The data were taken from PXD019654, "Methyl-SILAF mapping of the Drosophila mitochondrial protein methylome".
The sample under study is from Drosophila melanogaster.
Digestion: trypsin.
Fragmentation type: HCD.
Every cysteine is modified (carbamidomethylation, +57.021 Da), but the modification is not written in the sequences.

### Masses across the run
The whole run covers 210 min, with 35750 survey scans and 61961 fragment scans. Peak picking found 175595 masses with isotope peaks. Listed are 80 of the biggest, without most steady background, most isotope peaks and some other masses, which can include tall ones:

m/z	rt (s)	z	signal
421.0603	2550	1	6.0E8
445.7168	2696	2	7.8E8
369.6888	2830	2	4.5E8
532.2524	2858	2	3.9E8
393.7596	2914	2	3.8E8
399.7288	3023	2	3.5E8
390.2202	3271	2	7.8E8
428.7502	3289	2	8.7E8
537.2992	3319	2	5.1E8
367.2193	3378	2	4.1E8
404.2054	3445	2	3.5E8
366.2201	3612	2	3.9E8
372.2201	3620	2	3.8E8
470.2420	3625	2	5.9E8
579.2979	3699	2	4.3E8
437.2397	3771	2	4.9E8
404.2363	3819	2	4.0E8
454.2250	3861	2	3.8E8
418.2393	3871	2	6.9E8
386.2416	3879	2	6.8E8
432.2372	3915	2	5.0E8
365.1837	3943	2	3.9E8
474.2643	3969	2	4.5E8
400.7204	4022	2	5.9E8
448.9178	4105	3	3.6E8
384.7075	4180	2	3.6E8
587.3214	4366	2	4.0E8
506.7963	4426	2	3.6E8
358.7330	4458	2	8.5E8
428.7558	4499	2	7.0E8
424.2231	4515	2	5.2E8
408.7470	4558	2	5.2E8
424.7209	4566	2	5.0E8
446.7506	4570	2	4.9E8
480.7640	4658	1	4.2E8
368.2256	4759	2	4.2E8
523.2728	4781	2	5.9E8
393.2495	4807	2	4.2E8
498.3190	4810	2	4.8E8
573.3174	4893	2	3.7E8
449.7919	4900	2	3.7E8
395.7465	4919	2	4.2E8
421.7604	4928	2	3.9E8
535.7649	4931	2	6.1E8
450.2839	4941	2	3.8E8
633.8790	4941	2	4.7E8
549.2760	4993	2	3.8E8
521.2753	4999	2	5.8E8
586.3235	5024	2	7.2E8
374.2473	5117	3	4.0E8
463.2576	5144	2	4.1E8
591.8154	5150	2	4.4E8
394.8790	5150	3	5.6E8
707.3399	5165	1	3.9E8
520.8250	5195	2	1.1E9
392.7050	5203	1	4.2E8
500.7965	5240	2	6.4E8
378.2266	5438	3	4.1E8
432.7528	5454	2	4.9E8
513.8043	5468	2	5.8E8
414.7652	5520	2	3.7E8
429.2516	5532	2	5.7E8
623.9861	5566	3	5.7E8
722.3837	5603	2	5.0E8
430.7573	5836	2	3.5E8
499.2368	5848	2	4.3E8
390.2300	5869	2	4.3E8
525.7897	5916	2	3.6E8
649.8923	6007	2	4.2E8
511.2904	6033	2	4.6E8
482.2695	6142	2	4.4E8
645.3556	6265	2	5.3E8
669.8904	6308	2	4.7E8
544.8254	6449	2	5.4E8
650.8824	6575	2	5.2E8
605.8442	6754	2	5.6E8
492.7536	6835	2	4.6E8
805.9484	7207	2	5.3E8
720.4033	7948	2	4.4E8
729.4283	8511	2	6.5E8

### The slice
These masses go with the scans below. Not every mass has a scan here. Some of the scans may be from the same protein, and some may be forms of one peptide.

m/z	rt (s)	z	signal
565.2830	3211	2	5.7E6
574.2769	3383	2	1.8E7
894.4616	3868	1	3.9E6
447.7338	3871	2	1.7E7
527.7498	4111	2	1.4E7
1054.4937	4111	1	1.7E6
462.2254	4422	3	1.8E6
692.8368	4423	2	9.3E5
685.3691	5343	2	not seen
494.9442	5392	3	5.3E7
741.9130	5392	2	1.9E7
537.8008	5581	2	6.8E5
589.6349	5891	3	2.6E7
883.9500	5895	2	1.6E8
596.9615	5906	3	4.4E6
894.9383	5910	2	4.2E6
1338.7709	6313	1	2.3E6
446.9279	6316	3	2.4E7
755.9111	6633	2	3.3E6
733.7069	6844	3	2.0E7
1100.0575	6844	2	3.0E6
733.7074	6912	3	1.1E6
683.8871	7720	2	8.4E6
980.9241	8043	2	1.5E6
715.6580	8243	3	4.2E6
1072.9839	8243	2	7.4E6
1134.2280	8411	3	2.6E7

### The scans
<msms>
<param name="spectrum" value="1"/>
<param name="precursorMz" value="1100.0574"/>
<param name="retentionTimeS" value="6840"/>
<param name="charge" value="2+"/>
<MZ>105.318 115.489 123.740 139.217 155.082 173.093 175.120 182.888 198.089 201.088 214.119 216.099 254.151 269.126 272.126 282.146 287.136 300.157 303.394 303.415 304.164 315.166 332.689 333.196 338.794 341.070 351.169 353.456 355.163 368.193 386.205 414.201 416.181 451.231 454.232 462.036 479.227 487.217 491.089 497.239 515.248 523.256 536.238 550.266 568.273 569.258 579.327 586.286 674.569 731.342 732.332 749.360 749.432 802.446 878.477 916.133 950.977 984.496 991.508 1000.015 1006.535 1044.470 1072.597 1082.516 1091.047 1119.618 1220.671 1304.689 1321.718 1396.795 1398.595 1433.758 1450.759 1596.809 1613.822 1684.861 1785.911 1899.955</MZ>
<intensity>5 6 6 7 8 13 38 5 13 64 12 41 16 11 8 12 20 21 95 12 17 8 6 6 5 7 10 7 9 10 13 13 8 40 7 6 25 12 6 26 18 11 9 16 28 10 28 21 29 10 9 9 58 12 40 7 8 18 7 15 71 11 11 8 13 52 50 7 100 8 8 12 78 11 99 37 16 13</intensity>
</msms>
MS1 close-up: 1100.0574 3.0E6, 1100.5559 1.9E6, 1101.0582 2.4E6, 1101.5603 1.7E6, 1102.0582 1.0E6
Rank 1: EAVNTAYETTLQEGLKFER (confidence 99%)
Assignments: 1321.718 y11, 1613.822 y13, 1450.759 y12, 1006.535 y8, 201.088 b2, 749.432 y6, 1119.618 y9, 1220.671 y10, 216.099 int(NT), 878.477 y7, 451.231 y3, 175.120 y1, 1684.861 y14, 568.273 b6-H2O, 579.327 y4, 497.239 b5-H2O, 300.157 b3, 586.286 b6, 287.136 y2-NH3, 515.248 b5, 304.164 y2, 1785.911 y15, 1000.015 y17^2, 173.093 a2, 1091.047 precursor-H2O^2, 414.201 b4, 198.089 int(NT-H2O), 1899.955 y16, 386.205 a4, 214.119 int(VN), 282.146 b3-H2O, 1596.809 y13-NH3, 731.342 b7-H2O, 569.258 b6-NH3, 315.166 int(VNT), 991.508 y17-NH3^2, 1304.689 y11-NH3

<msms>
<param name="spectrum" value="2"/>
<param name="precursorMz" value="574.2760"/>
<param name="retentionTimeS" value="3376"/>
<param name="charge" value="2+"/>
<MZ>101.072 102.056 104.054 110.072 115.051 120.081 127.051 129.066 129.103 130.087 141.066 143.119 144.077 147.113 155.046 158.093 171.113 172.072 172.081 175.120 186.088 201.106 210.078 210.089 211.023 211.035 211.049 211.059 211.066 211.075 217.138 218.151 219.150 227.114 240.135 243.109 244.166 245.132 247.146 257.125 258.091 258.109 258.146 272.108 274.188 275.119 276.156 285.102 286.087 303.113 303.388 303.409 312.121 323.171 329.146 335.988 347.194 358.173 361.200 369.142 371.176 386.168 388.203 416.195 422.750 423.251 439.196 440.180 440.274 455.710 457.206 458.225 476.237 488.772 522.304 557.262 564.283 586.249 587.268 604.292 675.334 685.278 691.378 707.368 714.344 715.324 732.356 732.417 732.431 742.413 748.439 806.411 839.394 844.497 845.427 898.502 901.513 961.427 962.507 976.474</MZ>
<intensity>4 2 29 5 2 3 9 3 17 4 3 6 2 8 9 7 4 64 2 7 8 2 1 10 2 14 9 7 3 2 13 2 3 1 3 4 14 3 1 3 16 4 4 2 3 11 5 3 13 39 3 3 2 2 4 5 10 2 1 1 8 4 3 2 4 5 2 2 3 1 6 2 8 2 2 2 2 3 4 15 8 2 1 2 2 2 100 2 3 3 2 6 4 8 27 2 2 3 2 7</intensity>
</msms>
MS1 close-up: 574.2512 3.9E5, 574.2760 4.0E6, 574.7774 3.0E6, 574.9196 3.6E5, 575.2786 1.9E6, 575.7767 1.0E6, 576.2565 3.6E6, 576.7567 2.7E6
Rank 1: GNMIGAQEAEK (confidence 99%)
Assignments: 732.356 y7, 172.072 b2, 303.113 b3, 104.054 Imm-M, 129.103 y1-H2O, 604.292 y5, 286.087 b3-NH3, 217.138 int(MI-CO), 275.119 a3, 347.194 y3, 155.046 b2-NH3, 675.334 y6, 476.237 y4, 147.113 y1, 976.474 y9, 143.119 int(IG-CO), 276.156 y2, 171.113 int(IG), 130.087 y1-NH3, 587.268 y5-NH3, 258.109 int(QE), 101.072 Imm-Q, 258.146 y2-H2O, 386.168 int(GAQE), 329.146 int(AQE), 285.102 b3-H2O, 129.066 int(GA), 245.132 int(MI), 388.203 a4, 257.125 int(GAQ), 144.077 a2, 714.344 y7-H2O, 458.225 y4-H2O, 102.056 Imm-E, 715.324 y7-NH3, 416.195 b4

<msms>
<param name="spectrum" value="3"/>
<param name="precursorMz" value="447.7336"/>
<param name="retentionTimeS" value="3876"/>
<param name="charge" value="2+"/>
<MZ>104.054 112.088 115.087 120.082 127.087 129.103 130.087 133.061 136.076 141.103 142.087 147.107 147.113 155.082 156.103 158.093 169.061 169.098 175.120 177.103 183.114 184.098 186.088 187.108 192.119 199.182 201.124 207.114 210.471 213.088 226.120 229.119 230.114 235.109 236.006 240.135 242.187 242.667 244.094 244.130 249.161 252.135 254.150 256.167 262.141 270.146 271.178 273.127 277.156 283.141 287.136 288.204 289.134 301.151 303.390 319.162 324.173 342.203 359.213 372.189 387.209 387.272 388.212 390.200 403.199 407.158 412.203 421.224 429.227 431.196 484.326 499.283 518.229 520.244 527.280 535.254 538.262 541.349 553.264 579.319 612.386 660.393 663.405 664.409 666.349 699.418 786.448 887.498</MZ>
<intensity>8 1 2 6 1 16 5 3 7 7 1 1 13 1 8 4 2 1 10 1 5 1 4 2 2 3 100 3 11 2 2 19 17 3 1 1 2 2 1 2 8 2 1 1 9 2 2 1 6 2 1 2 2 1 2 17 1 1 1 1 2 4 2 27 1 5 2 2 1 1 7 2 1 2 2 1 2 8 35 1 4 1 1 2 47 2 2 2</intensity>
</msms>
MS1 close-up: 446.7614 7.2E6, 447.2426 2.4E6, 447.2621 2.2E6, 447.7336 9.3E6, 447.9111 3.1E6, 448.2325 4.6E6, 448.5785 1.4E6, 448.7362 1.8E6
Rank 1: DIIYAGDK (confidence 99%)
Assignments: 201.124 a2, 666.349 y6, 553.264 y5, 390.200 y4, 229.119 b2, 319.162 y3, 129.103 y1-H2O, 147.113 y1, 262.141 y2, 249.161 int(IY-CO), 136.076 Imm-Y, 277.156 int(IY), 130.087 y1-NH3, 407.158 int(YAGD), 207.114 int(YA-CO), 235.109 int(YA), 244.130 y2-H2O, 342.203 b3, 301.151 y3-H2O, 372.189 y4-H2O, 535.254 y5-H2O, 244.094 int(AGD)

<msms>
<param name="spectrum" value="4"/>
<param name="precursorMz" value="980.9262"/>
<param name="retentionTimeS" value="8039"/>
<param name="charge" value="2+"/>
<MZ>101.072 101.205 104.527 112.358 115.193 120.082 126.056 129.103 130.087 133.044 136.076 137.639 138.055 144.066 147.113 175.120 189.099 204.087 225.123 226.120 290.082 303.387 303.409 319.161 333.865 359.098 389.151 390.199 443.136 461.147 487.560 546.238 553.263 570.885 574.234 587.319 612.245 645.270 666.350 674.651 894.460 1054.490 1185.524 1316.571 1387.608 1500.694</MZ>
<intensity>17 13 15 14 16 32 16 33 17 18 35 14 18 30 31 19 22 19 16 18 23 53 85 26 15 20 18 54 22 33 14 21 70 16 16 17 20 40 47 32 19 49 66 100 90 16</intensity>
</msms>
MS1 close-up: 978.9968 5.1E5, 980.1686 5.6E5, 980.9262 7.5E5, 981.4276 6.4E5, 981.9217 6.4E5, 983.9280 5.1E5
Compared with scan 3, this peptide measures about 1066.39 Da heavier. The peaks in common include scan 3's y1, y3, y4, y5 and y6.
Rank 1: GGGCELAMMCDIIYAGDK (confidence 99%)
Assignments: 1316.571 y11, 1387.608 y12, 553.263 y5, 1185.524 y10, 390.199 y4, 1054.490 y9, 666.350 y6, 645.270 b7, 136.076 Imm-Y, 461.147 b5, 129.103 y1-H2O, 147.113 y1, 319.161 y3, 290.082 int(CE), 443.136 b5-H2O, 546.238 a6, 894.460 y8, 133.044 Imm-C(cam), 389.151 int(CDI), 130.087 y1-NH3, 574.234 b6, 1500.694 y13

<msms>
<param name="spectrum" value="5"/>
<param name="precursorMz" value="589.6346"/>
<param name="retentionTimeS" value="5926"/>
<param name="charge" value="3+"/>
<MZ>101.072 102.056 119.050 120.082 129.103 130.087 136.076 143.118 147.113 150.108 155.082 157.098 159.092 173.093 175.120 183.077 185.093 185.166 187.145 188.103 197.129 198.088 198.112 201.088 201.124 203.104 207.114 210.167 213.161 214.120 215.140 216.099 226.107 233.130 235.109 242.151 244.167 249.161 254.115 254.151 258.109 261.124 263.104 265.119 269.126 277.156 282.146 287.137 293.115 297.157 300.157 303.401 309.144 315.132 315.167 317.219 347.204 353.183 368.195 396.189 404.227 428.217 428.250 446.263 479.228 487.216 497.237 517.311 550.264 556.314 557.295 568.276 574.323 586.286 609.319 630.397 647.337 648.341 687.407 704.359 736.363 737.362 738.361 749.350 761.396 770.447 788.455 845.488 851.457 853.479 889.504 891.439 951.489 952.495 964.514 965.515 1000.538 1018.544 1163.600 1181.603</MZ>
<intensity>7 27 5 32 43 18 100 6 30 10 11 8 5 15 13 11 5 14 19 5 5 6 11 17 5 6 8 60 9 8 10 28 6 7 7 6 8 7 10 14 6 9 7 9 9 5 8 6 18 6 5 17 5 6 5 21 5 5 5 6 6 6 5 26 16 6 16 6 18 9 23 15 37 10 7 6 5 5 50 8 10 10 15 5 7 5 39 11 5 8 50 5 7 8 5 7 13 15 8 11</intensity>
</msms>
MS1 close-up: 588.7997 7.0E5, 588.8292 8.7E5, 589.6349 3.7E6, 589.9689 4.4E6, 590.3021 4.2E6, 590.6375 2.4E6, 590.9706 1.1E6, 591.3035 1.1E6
Compared with scan 1, the neutral mass is about 432.22 Da lighter. The peaks in common include scan 1's b2, b3 and b6. Moved by the same mass: that scan's y4 to 147.113 (y1 here), y6 to 317.219 (y3 here), y7 to 446.263 (y4 here), y8 to 574.323 (y5 here), y9 to 687.407 (y6 here).
Rank 1: EAVNTAYETTLQEGLK (confidence 99%)
Assignments: 136.076 Imm-Y, 889.504 y8, 687.407 y6, 129.103 y1-H2O, 788.455 y7, 574.323 y5, 147.113 y1, 216.099 int(NT), 102.056 a1, 446.263 y4, 557.295 y5-NH3, 317.219 y3, 187.145 int(TL-CO), 130.087 y1-NH3, 293.115 int(YE), 201.088 b2, 497.237 b5-H2O, 1018.544 y9, 173.093 a2, 568.276 b6-H2O, 1000.538 y9-H2O, 1181.603 y10, 183.077 b2-H2O, 215.140 int(TL), 586.286 b6, 556.314 y5-H2O, 265.119 int(YE-CO), 269.126 int(NTA-H2O), 207.114 int(AY-CO), 282.146 b3-H2O, 1163.600 y10-H2O, 214.120 int(VN), 101.072 Imm-Q, 235.109 int(AY), 396.189 b4-H2O, 287.137 int(NTA), 297.157 int(VNT-H2O), 203.104 int(TT), 198.088 int(NT-H2O), 242.151 int(LQ), 428.217 int(LQEG), 258.109 int(QE), 315.132 int(QEG), 315.167 int(VNT), 770.447 y7-H2O, 188.103 int(NT-CO), 300.157 b3, 428.250 y4-H2O, 749.350 b7, 185.093 int(TT-H2O), 197.129 int(TL-H2O)

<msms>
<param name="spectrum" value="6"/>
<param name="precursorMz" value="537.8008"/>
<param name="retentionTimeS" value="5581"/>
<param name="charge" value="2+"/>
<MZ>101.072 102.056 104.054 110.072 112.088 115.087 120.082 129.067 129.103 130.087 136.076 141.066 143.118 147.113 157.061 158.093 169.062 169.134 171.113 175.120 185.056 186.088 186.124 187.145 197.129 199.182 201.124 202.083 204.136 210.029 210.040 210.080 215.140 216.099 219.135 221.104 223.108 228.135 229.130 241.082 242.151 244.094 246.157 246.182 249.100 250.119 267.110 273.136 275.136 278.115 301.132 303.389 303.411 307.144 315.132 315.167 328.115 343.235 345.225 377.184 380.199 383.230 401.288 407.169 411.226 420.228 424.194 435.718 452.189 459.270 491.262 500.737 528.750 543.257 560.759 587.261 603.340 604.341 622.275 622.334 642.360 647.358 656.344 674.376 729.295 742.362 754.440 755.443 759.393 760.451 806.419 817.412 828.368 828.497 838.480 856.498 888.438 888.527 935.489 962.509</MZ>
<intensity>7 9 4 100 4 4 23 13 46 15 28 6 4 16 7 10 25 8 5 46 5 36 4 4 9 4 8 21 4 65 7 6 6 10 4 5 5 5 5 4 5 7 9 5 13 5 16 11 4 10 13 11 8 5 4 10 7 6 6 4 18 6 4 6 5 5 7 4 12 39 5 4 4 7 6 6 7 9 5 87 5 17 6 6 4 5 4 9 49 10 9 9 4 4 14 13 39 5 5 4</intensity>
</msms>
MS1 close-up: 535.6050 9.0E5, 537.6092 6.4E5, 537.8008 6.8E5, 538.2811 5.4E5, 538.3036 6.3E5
Rank 1: SNLIVQLCK (confidence 75%)
Assignments: 129.103 y1-H2O, 202.083 b2, 647.358 y5, 147.113 y1, 130.087 y1-NH3, 856.498 y7-NH3, 760.451 y6, 315.167 b3, 101.072 Imm-Q, 411.226 b4-NH3, 185.056 b2-NH3, 307.144 y2, 420.228 y3

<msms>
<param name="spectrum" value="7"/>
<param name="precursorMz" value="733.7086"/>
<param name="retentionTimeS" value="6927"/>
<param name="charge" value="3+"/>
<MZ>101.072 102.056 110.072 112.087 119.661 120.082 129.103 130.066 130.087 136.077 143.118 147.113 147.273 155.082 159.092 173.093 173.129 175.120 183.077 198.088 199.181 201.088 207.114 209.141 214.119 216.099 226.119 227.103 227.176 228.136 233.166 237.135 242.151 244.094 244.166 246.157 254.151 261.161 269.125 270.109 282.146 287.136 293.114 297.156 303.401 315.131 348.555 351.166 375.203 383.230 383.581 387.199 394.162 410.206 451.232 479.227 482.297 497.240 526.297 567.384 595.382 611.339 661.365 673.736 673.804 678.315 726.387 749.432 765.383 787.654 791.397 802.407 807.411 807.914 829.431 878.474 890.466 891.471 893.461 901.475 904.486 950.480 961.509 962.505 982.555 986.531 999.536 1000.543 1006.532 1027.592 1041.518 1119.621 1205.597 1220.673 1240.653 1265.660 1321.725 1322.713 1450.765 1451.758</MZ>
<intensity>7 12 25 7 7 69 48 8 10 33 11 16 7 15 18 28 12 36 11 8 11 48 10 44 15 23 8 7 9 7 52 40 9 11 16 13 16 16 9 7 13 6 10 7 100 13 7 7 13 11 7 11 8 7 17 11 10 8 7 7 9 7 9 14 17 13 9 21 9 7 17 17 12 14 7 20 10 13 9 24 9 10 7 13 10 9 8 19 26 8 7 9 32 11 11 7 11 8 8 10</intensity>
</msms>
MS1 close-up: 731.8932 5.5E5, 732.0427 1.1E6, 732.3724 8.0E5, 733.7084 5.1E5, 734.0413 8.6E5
Same neutral mass as scan 1, at another charge. Shared peaks include that scan's y3, y6, y7, y8, y9, y10, y11 and y12.
Rank 1: EAVNTAYETTLQEGLKFER (confidence 99%)
Assignments: 120.082 Imm-F, 201.088 b2, 175.120 y1, 136.077 Imm-Y, 173.093 a2, 1006.532 y8, 749.432 y6, 878.474 y7, 451.232 y3, 807.914 y13^2 M+1, 315.131 int(QEG), 282.146 b3-H2O, 102.056 a1, 807.411 y13^2, 1220.673 y10, 183.077 b2-H2O, 1321.725 y11, 950.480 y16^2, 1451.758 y12 M+1, 893.461 y15^2, 1119.621 y9, 661.365 y11^2, 497.240 b5-H2O, 394.162 int(YET), 226.119 y3^2, 1450.765 y12, 101.072 Imm-Q, 112.087 Imm-R-NH3, 287.136 y2-NH3

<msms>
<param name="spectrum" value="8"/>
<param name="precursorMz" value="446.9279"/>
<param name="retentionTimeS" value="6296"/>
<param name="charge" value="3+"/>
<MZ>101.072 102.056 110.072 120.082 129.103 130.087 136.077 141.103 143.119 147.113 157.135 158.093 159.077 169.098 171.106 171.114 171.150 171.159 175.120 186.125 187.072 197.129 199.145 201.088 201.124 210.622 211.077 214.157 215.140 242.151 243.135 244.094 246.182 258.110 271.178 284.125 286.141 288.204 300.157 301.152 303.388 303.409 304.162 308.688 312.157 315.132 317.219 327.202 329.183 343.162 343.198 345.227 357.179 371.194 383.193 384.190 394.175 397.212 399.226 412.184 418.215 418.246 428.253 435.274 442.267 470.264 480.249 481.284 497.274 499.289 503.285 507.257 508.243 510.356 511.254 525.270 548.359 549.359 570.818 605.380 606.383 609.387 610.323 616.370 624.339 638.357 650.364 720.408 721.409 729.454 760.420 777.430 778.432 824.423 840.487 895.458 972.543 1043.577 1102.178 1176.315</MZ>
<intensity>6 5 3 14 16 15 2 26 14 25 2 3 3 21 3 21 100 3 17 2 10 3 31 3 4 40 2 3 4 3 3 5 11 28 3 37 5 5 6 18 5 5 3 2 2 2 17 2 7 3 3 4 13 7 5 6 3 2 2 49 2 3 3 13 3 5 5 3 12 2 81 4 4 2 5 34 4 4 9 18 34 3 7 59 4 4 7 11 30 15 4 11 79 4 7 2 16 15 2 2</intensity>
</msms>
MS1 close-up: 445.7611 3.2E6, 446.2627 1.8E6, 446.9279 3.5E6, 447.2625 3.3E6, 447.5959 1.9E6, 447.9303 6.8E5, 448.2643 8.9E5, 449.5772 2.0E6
Rank 1: VVPADQLLGEAVK (confidence 99%)
Assignments: 171.150 a2, 503.285 y5, 616.370 y6, 412.184 int(PADQ), 284.125 int(PAD), 525.270 int(PADQL), 199.145 b2, 258.110 int(GEA), 147.113 y1, 317.219 y3, 129.103 y1-H2O, 972.543 y9, 130.087 y1-NH3, 1043.577 y10, 729.454 y7, 357.179 int(DQL), 246.182 y2, 570.818 y11^2, 610.323 b6, 840.487 y8-NH3, 371.194 int(LGEA), 300.157 int(LGE), 101.072 Imm-Q, 470.264 int(DQLL), 383.193 int(VPAD), 102.056 Imm-E, 638.357 int(PADQLL), 428.253 y4-H2O, 308.688 y6^2, 315.132 int(ADQ)
Apparently also in the isolation window: LGDGLFLR, 2+, precursor 445.76. Ions: 171.114 b2, 175.120 y1, 286.141 b3, 288.204 y2, 343.162 b4, 435.274 y3, 548.359 y4, 605.380 y5, 720.408 y6, 777.430 y7

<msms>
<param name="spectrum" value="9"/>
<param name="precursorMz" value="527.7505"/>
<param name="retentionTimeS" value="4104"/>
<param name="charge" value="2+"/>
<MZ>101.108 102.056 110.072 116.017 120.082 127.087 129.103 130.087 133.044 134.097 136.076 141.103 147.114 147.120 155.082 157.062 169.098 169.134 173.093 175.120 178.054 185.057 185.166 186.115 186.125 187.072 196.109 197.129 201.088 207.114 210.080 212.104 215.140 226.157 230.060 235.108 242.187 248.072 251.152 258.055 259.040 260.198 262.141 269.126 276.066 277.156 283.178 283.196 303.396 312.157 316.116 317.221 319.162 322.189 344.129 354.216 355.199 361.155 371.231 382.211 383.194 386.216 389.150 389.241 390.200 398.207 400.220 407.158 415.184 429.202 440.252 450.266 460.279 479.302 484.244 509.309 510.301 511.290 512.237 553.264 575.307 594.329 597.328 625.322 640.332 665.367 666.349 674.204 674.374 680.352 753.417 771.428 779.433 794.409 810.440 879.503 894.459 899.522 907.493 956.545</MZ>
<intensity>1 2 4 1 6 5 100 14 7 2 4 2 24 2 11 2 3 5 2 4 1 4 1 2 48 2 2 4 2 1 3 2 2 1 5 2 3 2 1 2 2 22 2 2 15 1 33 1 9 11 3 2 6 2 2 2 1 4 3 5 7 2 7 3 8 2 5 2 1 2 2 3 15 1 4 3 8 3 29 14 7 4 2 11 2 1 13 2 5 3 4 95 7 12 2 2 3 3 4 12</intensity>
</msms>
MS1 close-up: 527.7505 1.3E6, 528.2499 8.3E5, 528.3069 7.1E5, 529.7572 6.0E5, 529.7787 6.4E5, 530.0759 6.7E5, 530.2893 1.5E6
Against scan 3, this peptide measures about 160.03 Da heavier. The peaks in common include that scan's y1, y2, y3, y4, y5 and y6. Moved by the same mass: scan 3's b2 to 389.150 (b3 here).
Rank 1: CDIIYAGDK (confidence 99%)
Assignments: 129.103 y1-H2O, 147.114 y1, 276.066 b2, 553.264 y5, 130.087 y1-NH3, 666.349 y6, 390.200 y4, 779.433 y7, 389.150 b3, 133.044 a1, 319.162 y3, 361.155 a3, 136.076 Imm-Y, 894.459 y8, 262.141 y2, 248.072 a2, 258.055 b2-H2O, 101.108 Imm-K

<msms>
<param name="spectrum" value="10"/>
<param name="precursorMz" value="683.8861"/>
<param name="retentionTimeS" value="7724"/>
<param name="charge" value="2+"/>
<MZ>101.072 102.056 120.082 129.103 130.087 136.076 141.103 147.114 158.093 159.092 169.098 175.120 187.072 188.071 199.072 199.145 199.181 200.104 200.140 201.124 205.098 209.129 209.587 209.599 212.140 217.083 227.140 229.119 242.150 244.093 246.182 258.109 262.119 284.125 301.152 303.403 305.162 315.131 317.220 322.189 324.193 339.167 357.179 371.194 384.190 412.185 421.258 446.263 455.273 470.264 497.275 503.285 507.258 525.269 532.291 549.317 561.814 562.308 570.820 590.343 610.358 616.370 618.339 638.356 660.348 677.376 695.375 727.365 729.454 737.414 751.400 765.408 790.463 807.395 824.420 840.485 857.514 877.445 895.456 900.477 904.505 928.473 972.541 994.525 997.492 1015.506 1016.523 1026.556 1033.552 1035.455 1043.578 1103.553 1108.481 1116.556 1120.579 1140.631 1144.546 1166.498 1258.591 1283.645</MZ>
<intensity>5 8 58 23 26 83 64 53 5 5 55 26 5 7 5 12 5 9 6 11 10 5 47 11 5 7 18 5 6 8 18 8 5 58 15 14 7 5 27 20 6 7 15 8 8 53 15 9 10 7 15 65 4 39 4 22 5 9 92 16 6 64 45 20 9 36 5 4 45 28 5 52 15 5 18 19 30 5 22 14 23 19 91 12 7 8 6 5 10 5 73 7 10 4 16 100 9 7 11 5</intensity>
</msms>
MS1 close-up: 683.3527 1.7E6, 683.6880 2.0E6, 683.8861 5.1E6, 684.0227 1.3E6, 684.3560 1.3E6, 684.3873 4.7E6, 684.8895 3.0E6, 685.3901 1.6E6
Compared with scan 8, this peptide measures about 28.00 Da heavier. The peaks in common include that scan's y2, y3, y5, y6, y7, y9, y10 and y11^2. Moved by the same mass: that scan's b2 to 227.140.
Rank 1: (+27.99)-VVPADQLLGEAVK (confidence 80%)
Assignments: 1140.631 y11, 570.820 y11^2, 972.541 y9, 1043.578 y10, 503.285 y5, 616.370 y6, 284.125 int(PAD), 412.185 int(PADQ), 147.114 y1, 729.454 y7, 525.269 int(PADQL), 857.514 y8, 317.220 y3, 130.087 y1-NH3, 129.103 y1-H2O, 638.356 int(PADQLL), 840.485 y8-NH3, 246.182 y2, 227.140 b2, 357.179 int(DQL), 199.145 a2, 446.263 y4, 562.308 y11-NH3^2, 102.056 Imm-E, 258.109 int(GEA), 371.194 int(LGEA), 470.264 int(DQLL), 324.193 b3, 561.814 y11-H2O^2, 751.400 b7, 101.072 Imm-Q, 209.129 b2-H2O, 1026.556 y10-NH3, 315.131 int(ADQ)

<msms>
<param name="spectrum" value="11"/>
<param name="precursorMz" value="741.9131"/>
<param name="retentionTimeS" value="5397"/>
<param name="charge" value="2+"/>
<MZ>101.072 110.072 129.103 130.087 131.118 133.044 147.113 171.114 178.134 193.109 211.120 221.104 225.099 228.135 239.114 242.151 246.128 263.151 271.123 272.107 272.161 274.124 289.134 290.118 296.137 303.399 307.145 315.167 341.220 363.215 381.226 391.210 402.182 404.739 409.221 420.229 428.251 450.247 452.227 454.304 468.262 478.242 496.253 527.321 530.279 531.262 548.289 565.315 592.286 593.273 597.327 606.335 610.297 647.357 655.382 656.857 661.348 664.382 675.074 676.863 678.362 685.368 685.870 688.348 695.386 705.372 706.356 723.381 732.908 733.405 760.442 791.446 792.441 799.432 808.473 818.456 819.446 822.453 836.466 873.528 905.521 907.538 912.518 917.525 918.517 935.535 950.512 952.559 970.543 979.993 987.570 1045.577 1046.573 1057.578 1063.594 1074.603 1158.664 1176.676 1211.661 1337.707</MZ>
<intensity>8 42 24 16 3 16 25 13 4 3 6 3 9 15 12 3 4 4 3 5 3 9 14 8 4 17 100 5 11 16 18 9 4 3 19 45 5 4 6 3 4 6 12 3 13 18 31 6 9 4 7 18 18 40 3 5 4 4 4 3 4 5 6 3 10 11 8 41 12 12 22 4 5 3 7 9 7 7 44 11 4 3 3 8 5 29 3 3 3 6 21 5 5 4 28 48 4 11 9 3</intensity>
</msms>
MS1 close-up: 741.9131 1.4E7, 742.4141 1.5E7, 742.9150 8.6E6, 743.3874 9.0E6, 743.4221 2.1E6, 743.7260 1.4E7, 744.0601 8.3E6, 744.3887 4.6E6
Rank 1: IGTHSNLIVQLCK (confidence 99%)
Assignments: 307.145 y2, 1074.603 y9, 420.229 y3, 836.466 b8, 110.072 Imm-H, 723.381 b7, 647.357 y5, 548.289 y4, 935.535 b9, 1063.594 b10, 147.113 y1, 129.103 y1-H2O, 760.442 y6, 987.570 y8, 409.221 b4, 610.297 b6, 606.335 y10^2, 531.262 y4-NH3, 381.226 a4, 133.044 Imm-C(cam), 130.087 y1-NH3, 228.135 int(NL), 289.134 y2-H2O, 530.279 y4-H2O, 171.114 b2, 733.405 precursor-NH3^2, 732.908 precursor-H2O^2, 239.114 int(TH), 496.253 b5, 705.372 b7-H2O, 873.528 y7, 341.220 int(NLI), 1176.676 b11, 695.386 a7, 818.456 b8-H2O, 1211.661 y10, 592.286 b6-H2O, 274.124 int(LC), 225.099 int(HS), 391.210 b4-H2O, 290.118 y2-NH3, 917.525 b9-H2O, 101.072 Imm-Q, 706.356 b7-NH3, 808.473 a8, 597.327 y10-H2O^2, 819.446 b8-NH3, 478.242 b5-H2O, 211.120 int(TH-CO), 452.227 int(HSNL), 685.870 y12^2 M+1, 1046.573 b10-NH3, 1045.577 b10-H2O, 685.368 y12^2, 315.167 int(SNL), 428.251 int(SNLI), 918.517 b9-NH3, 656.857 y11^2, 402.182 int(QLC), 1158.664 b11-H2O, 1057.578 y9-NH3, 593.273 b6-NH3, 246.128 int(LC-CO), 296.137 int(GTH), 970.543 y8-NH3, 676.863 y12-NH3^2, 242.151 int(QL), 907.538 a9, 454.304 int(LIVQ), 221.104 int(TH-H2O), 272.161 b3

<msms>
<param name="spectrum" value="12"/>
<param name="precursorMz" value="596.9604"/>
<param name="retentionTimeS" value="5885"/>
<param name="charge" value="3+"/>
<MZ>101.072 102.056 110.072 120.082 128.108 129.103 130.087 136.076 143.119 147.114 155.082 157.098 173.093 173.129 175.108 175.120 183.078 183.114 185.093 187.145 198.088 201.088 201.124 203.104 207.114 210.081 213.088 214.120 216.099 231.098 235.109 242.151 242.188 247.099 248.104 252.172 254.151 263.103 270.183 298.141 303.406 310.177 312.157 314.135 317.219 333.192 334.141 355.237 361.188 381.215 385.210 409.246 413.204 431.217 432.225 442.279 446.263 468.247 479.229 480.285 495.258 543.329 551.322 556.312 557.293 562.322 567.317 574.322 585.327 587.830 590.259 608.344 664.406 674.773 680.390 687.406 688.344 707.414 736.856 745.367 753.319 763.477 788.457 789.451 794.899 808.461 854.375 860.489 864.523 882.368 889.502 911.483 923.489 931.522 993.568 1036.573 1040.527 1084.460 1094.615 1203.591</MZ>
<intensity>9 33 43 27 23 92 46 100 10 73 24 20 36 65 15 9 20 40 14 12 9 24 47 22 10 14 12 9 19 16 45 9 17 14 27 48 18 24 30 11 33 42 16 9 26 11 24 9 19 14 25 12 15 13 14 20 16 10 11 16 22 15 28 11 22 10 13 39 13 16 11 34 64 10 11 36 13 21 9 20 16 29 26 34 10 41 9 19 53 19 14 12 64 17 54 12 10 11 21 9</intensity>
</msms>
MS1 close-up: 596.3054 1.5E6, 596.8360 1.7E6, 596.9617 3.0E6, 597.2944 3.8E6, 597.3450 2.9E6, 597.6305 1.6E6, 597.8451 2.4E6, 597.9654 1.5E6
Against scan 5, the neutral mass is about 21.98 Da heavier. Shared peaks include that scan's b2, y1, y3, y4, y5, y6, y7 and y8. Moved by the same mass: scan 5's y9 to 1040.527, y10 to 1203.591.
Rank 1: EAVNTAYETTLQEGLK and a sodium ion in place of a proton (+21.982 Da), position not fixed by the fragments (confidence 90%)
Assignments: 136.076 Imm-Y, 129.103 y1-H2O, 147.114 y1, 130.087 y1-NH3, 574.322 y5, 687.406 y6, 173.093 a2, 102.056 a1, 317.219 y3, 788.457 y7, 201.088 b2, 557.293 y5-NH3, 745.367 y13^2, 183.078 b2-H2O, 882.368 b8-H2O, 242.188 y2-H2O, 446.263 y4, 889.502 y8, 688.344 y12^2, 556.312 y5-H2O, 1084.460 b10-H2O, 794.899 y14^2, 1040.527 y9, 101.072 Imm-Q, 1203.591 y10, 736.856 y13-NH3^2

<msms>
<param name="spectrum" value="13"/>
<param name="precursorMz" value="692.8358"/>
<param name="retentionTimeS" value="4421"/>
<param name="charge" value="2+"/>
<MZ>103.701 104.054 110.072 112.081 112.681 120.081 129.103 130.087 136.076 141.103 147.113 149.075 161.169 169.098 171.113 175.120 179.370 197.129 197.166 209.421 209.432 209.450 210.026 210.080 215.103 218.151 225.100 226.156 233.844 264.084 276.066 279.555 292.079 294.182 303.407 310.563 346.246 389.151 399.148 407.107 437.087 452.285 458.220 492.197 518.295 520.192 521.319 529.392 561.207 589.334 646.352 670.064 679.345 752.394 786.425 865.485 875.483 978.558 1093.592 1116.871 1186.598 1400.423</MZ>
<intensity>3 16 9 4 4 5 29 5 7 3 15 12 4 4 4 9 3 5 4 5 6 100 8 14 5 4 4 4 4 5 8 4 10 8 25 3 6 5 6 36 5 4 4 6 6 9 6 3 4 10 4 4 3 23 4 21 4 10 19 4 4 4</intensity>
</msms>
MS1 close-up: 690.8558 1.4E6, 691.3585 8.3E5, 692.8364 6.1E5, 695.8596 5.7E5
Rank 1: MCDIIYAGDKAK (confidence 99%)
Assignments: 407.107 b3, 129.103 y1-H2O, 752.394 y7, 865.485 y8, 1093.592 y10, 104.054 Imm-M, 147.113 y1, 292.079 b2, 978.558 y9, 589.334 y6, 520.192 b4, 136.076 Imm-Y, 518.295 y5, 346.246 y3, 492.197 a4, 130.087 y1-NH3, 264.084 a2, 389.151 int(CDI), 218.151 y2

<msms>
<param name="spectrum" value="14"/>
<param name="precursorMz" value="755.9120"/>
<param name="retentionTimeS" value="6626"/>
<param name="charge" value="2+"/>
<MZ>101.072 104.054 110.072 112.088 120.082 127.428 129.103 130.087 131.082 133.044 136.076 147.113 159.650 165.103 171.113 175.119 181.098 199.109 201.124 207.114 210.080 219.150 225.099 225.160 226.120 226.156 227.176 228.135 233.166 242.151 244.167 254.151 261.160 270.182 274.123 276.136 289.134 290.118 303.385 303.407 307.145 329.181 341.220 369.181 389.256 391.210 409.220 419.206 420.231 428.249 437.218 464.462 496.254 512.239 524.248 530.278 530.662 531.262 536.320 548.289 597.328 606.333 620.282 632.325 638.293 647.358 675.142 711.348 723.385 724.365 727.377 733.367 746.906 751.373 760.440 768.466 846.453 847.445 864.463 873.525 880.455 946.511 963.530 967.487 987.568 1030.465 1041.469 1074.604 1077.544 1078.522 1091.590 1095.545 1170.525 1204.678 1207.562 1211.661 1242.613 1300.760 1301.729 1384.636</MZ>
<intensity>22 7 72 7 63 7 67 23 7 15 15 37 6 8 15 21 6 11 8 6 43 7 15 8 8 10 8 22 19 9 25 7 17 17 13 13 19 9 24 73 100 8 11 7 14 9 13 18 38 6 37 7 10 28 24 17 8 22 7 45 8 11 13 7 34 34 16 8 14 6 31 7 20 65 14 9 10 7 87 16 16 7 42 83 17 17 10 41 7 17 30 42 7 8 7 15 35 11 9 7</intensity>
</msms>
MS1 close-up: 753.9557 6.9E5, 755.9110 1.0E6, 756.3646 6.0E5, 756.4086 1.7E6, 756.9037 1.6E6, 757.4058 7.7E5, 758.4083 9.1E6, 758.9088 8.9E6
Relative to scan 11, this peptide measures about 28.00 Da heavier. Shared peaks include scan 11's y4, y5, y6, y7, y8, y9, y10 and y10^2. Moved by the same mass: scan 11's b2 to 199.109, b4 to 437.218, b5 to 524.248, b6 to 638.293, b7 to 751.373.
Rank 1: (+27.99)-IGTHSNLIVQLCK (confidence 90%)
Assignments: 307.145 y2, 864.463 b8, 110.072 Imm-H, 129.103 y1-H2O, 751.373 b7, 548.289 y4, 963.530 b9, 1074.604 y9, 420.231 y3, 437.218 b4, 147.113 y1, 638.293 b6, 647.358 y5, 1091.590 b10, 524.248 b5, 130.087 y1-NH3, 228.135 int(NL), 531.262 y4-NH3, 101.072 Imm-Q, 746.906 precursor-H2O^2, 289.134 y2-H2O, 419.206 b4-H2O, 530.278 y4-H2O, 987.568 y8, 873.525 y7, 133.044 Imm-C(cam), 1211.661 y10, 171.113 a2, 225.099 int(HS), 760.440 y6, 723.385 a7, 620.282 b6-H2O, 274.123 int(LC), 409.220 a4, 341.220 int(NLI), 606.333 y10^2, 199.109 b2, 846.453 b8-H2O, 496.254 a5, 290.118 y2-NH3, 242.151 int(QL), 597.328 y10-H2O^2, 1204.678 b11, 227.176 int(LI), 847.445 b8-NH3, 733.367 b7-H2O, 946.511 b9-NH3, 428.249 int(SNLI), 181.098 b2-H2O

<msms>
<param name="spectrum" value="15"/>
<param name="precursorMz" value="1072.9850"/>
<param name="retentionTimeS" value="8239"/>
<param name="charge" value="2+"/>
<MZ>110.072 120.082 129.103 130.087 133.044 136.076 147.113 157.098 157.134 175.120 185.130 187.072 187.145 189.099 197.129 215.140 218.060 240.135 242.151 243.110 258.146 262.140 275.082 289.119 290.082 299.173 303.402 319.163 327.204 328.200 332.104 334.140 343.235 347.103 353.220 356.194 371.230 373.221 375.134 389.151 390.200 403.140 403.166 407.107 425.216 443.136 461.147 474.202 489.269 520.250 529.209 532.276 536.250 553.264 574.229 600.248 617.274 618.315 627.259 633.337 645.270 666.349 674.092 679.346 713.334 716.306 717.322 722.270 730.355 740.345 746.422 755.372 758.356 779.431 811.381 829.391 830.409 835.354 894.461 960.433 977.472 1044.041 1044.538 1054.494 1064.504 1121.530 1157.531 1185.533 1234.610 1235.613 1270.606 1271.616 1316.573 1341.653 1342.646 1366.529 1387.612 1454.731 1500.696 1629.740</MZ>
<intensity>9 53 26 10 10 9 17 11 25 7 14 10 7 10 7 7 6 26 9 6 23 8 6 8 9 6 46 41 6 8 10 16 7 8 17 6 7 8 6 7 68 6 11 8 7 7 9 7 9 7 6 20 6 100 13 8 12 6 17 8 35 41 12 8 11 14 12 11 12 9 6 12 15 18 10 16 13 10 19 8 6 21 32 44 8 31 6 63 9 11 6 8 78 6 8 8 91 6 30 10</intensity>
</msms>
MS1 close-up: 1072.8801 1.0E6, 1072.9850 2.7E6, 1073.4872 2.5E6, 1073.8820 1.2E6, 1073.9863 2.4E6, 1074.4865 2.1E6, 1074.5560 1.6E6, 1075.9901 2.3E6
Against scan 4, this peptide measures about 184.12 Da heavier. Shared peaks include scan 4's y5, y6, y8, y9, y10, y11, y12 and y13. Shifted by that mass: scan 4's b5 to 645.270 (b7 here), b6 to 758.356 (b8 here), b7 to 829.391 (b9 here).
Rank 1: ALGGGCELAMMCDIIYAGDK (confidence 99%)
Assignments: 553.264 y5, 1387.612 y12, 1316.573 y11, 390.200 y4, 1185.533 y10, 1054.494 y9, 319.163 y3, 666.349 y6, 645.270 b7, 1500.696 y13, 129.103 y1-H2O, 157.134 a2, 894.461 y8, 779.431 y7, 147.113 y1, 627.259 b7-H2O, 829.391 b9, 758.356 b8, 185.130 b2, 730.355 a8, 617.274 a7, 403.166 int(CEL), 1629.740 y14, 133.044 Imm-C(cam), 332.104 int(GGGC), 811.381 b9-H2O, 130.087 y1-NH3, 242.151 b3, 290.082 int(CE), 740.345 b8-H2O, 136.076 Imm-Y, 347.103 int(GCE), 960.433 b10, 328.200 a5, 262.140 y2, 1366.529 b13, 407.107 int(MCD), 474.202 int(CELA), 389.151 int(CDI), 356.194 b5, 275.082 int(GGC), 299.173 b4, 218.060 int(GC)

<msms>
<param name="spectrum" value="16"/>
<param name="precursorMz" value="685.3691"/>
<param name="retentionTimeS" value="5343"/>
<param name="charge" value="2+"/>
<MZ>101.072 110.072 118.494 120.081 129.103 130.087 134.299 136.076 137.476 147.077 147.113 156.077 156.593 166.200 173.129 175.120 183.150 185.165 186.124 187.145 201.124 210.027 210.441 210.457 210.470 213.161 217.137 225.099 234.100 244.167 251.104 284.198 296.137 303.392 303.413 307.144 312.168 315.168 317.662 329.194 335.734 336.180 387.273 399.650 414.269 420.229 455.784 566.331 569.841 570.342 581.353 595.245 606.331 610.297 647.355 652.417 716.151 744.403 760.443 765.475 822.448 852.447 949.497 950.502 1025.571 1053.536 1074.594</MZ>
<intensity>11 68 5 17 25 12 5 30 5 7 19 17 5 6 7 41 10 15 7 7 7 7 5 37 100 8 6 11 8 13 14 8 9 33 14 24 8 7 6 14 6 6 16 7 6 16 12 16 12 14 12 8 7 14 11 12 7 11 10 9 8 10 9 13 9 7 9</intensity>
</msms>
Against scan 11, this peptide measures about 113.09 Da lighter. Shared peaks include scan 11's y1, y2, y3, y5, y6, y9 and y10^2. Moved by the same mass: scan 11's b4 to 296.137 (b3 here), b7 to 610.297 (b6 here), b9 to 822.448 (b8 here), b10 to 950.502 (b9 here).
Rank 1: GTHSNLIVQLCK (confidence 99%)
Assignments: 110.072 Imm-H, 129.103 y1-H2O, 307.144 y2, 147.113 y1, 420.229 y3, 610.297 b6, 950.502 b9, 130.087 y1-NH3, 647.355 y5, 101.072 Imm-Q, 760.443 y6, 296.137 b3, 1074.594 y9, 822.448 b8, 606.331 y10^2, 315.168 int(SNL)

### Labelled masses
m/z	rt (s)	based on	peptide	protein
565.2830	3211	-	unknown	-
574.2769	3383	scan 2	GNMIGAQEAEK	Echs1
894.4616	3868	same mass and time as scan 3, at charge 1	DIIYAGDK	Echs1
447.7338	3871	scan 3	DIIYAGDK	Echs1
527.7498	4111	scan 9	CDIIYAGDK	Echs1
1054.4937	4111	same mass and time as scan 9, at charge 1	CDIIYAGDK	Echs1
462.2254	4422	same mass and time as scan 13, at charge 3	MCDIIYAGDKAK	Echs1
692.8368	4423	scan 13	MCDIIYAGDKAK	Echs1
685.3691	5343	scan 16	GTHSNLIVQLCK	Echs1
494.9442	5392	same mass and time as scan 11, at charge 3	IGTHSNLIVQLCK	Echs1
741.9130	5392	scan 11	IGTHSNLIVQLCK	Echs1
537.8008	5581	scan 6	SNLIVQLCK (uncertain)	Echs1, if the peptide is right
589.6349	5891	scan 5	EAVNTAYETTLQEGLK	Echs1
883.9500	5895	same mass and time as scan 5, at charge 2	EAVNTAYETTLQEGLK	Echs1
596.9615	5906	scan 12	EAVNTAYETTLQEGLK with a sodium ion in place of a proton (+21.982 Da) (unlocalised)	Echs1
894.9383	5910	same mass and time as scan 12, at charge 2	EAVNTAYETTLQEGLK, carrying a sodium ion in place of a proton (+21.982 Da) at an undetermined site	Echs1
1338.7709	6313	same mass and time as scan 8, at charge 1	VVPADQLLGEAVK	Echs1
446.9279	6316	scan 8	VVPADQLLGEAVK	Echs1
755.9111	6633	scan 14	(+27.99)-IGTHSNLIVQLCK	Echs1
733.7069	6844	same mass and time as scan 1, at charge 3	EAVNTAYETTLQEGLKFER	Echs1
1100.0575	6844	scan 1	EAVNTAYETTLQEGLKFER	Echs1
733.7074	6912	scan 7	EAVNTAYETTLQEGLKFER	Echs1
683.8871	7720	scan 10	(+27.99)-VVPADQLLGEAVK (uncertain)	Echs1, if the peptide is right
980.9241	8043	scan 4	GGGCELAMMCDIIYAGDK	Echs1
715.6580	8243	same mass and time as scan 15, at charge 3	ALGGGCELAMMCDIIYAGDK	Echs1
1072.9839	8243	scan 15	ALGGGCELAMMCDIIYAGDK	Echs1
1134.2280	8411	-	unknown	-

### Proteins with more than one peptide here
- Scans 1, 2, 3, 4, 5, 7, 8, 9, 11, 12, 13, 14, 15 and 16: 11 peptides of Probable enoyl-CoA hydratase, mitochondrial (Echs1, Q7JR58). These scans cover residues 143-164, 200-210, 217-229 and 234-265 of its 295 residues. Scans 6 and 10 may belong here too.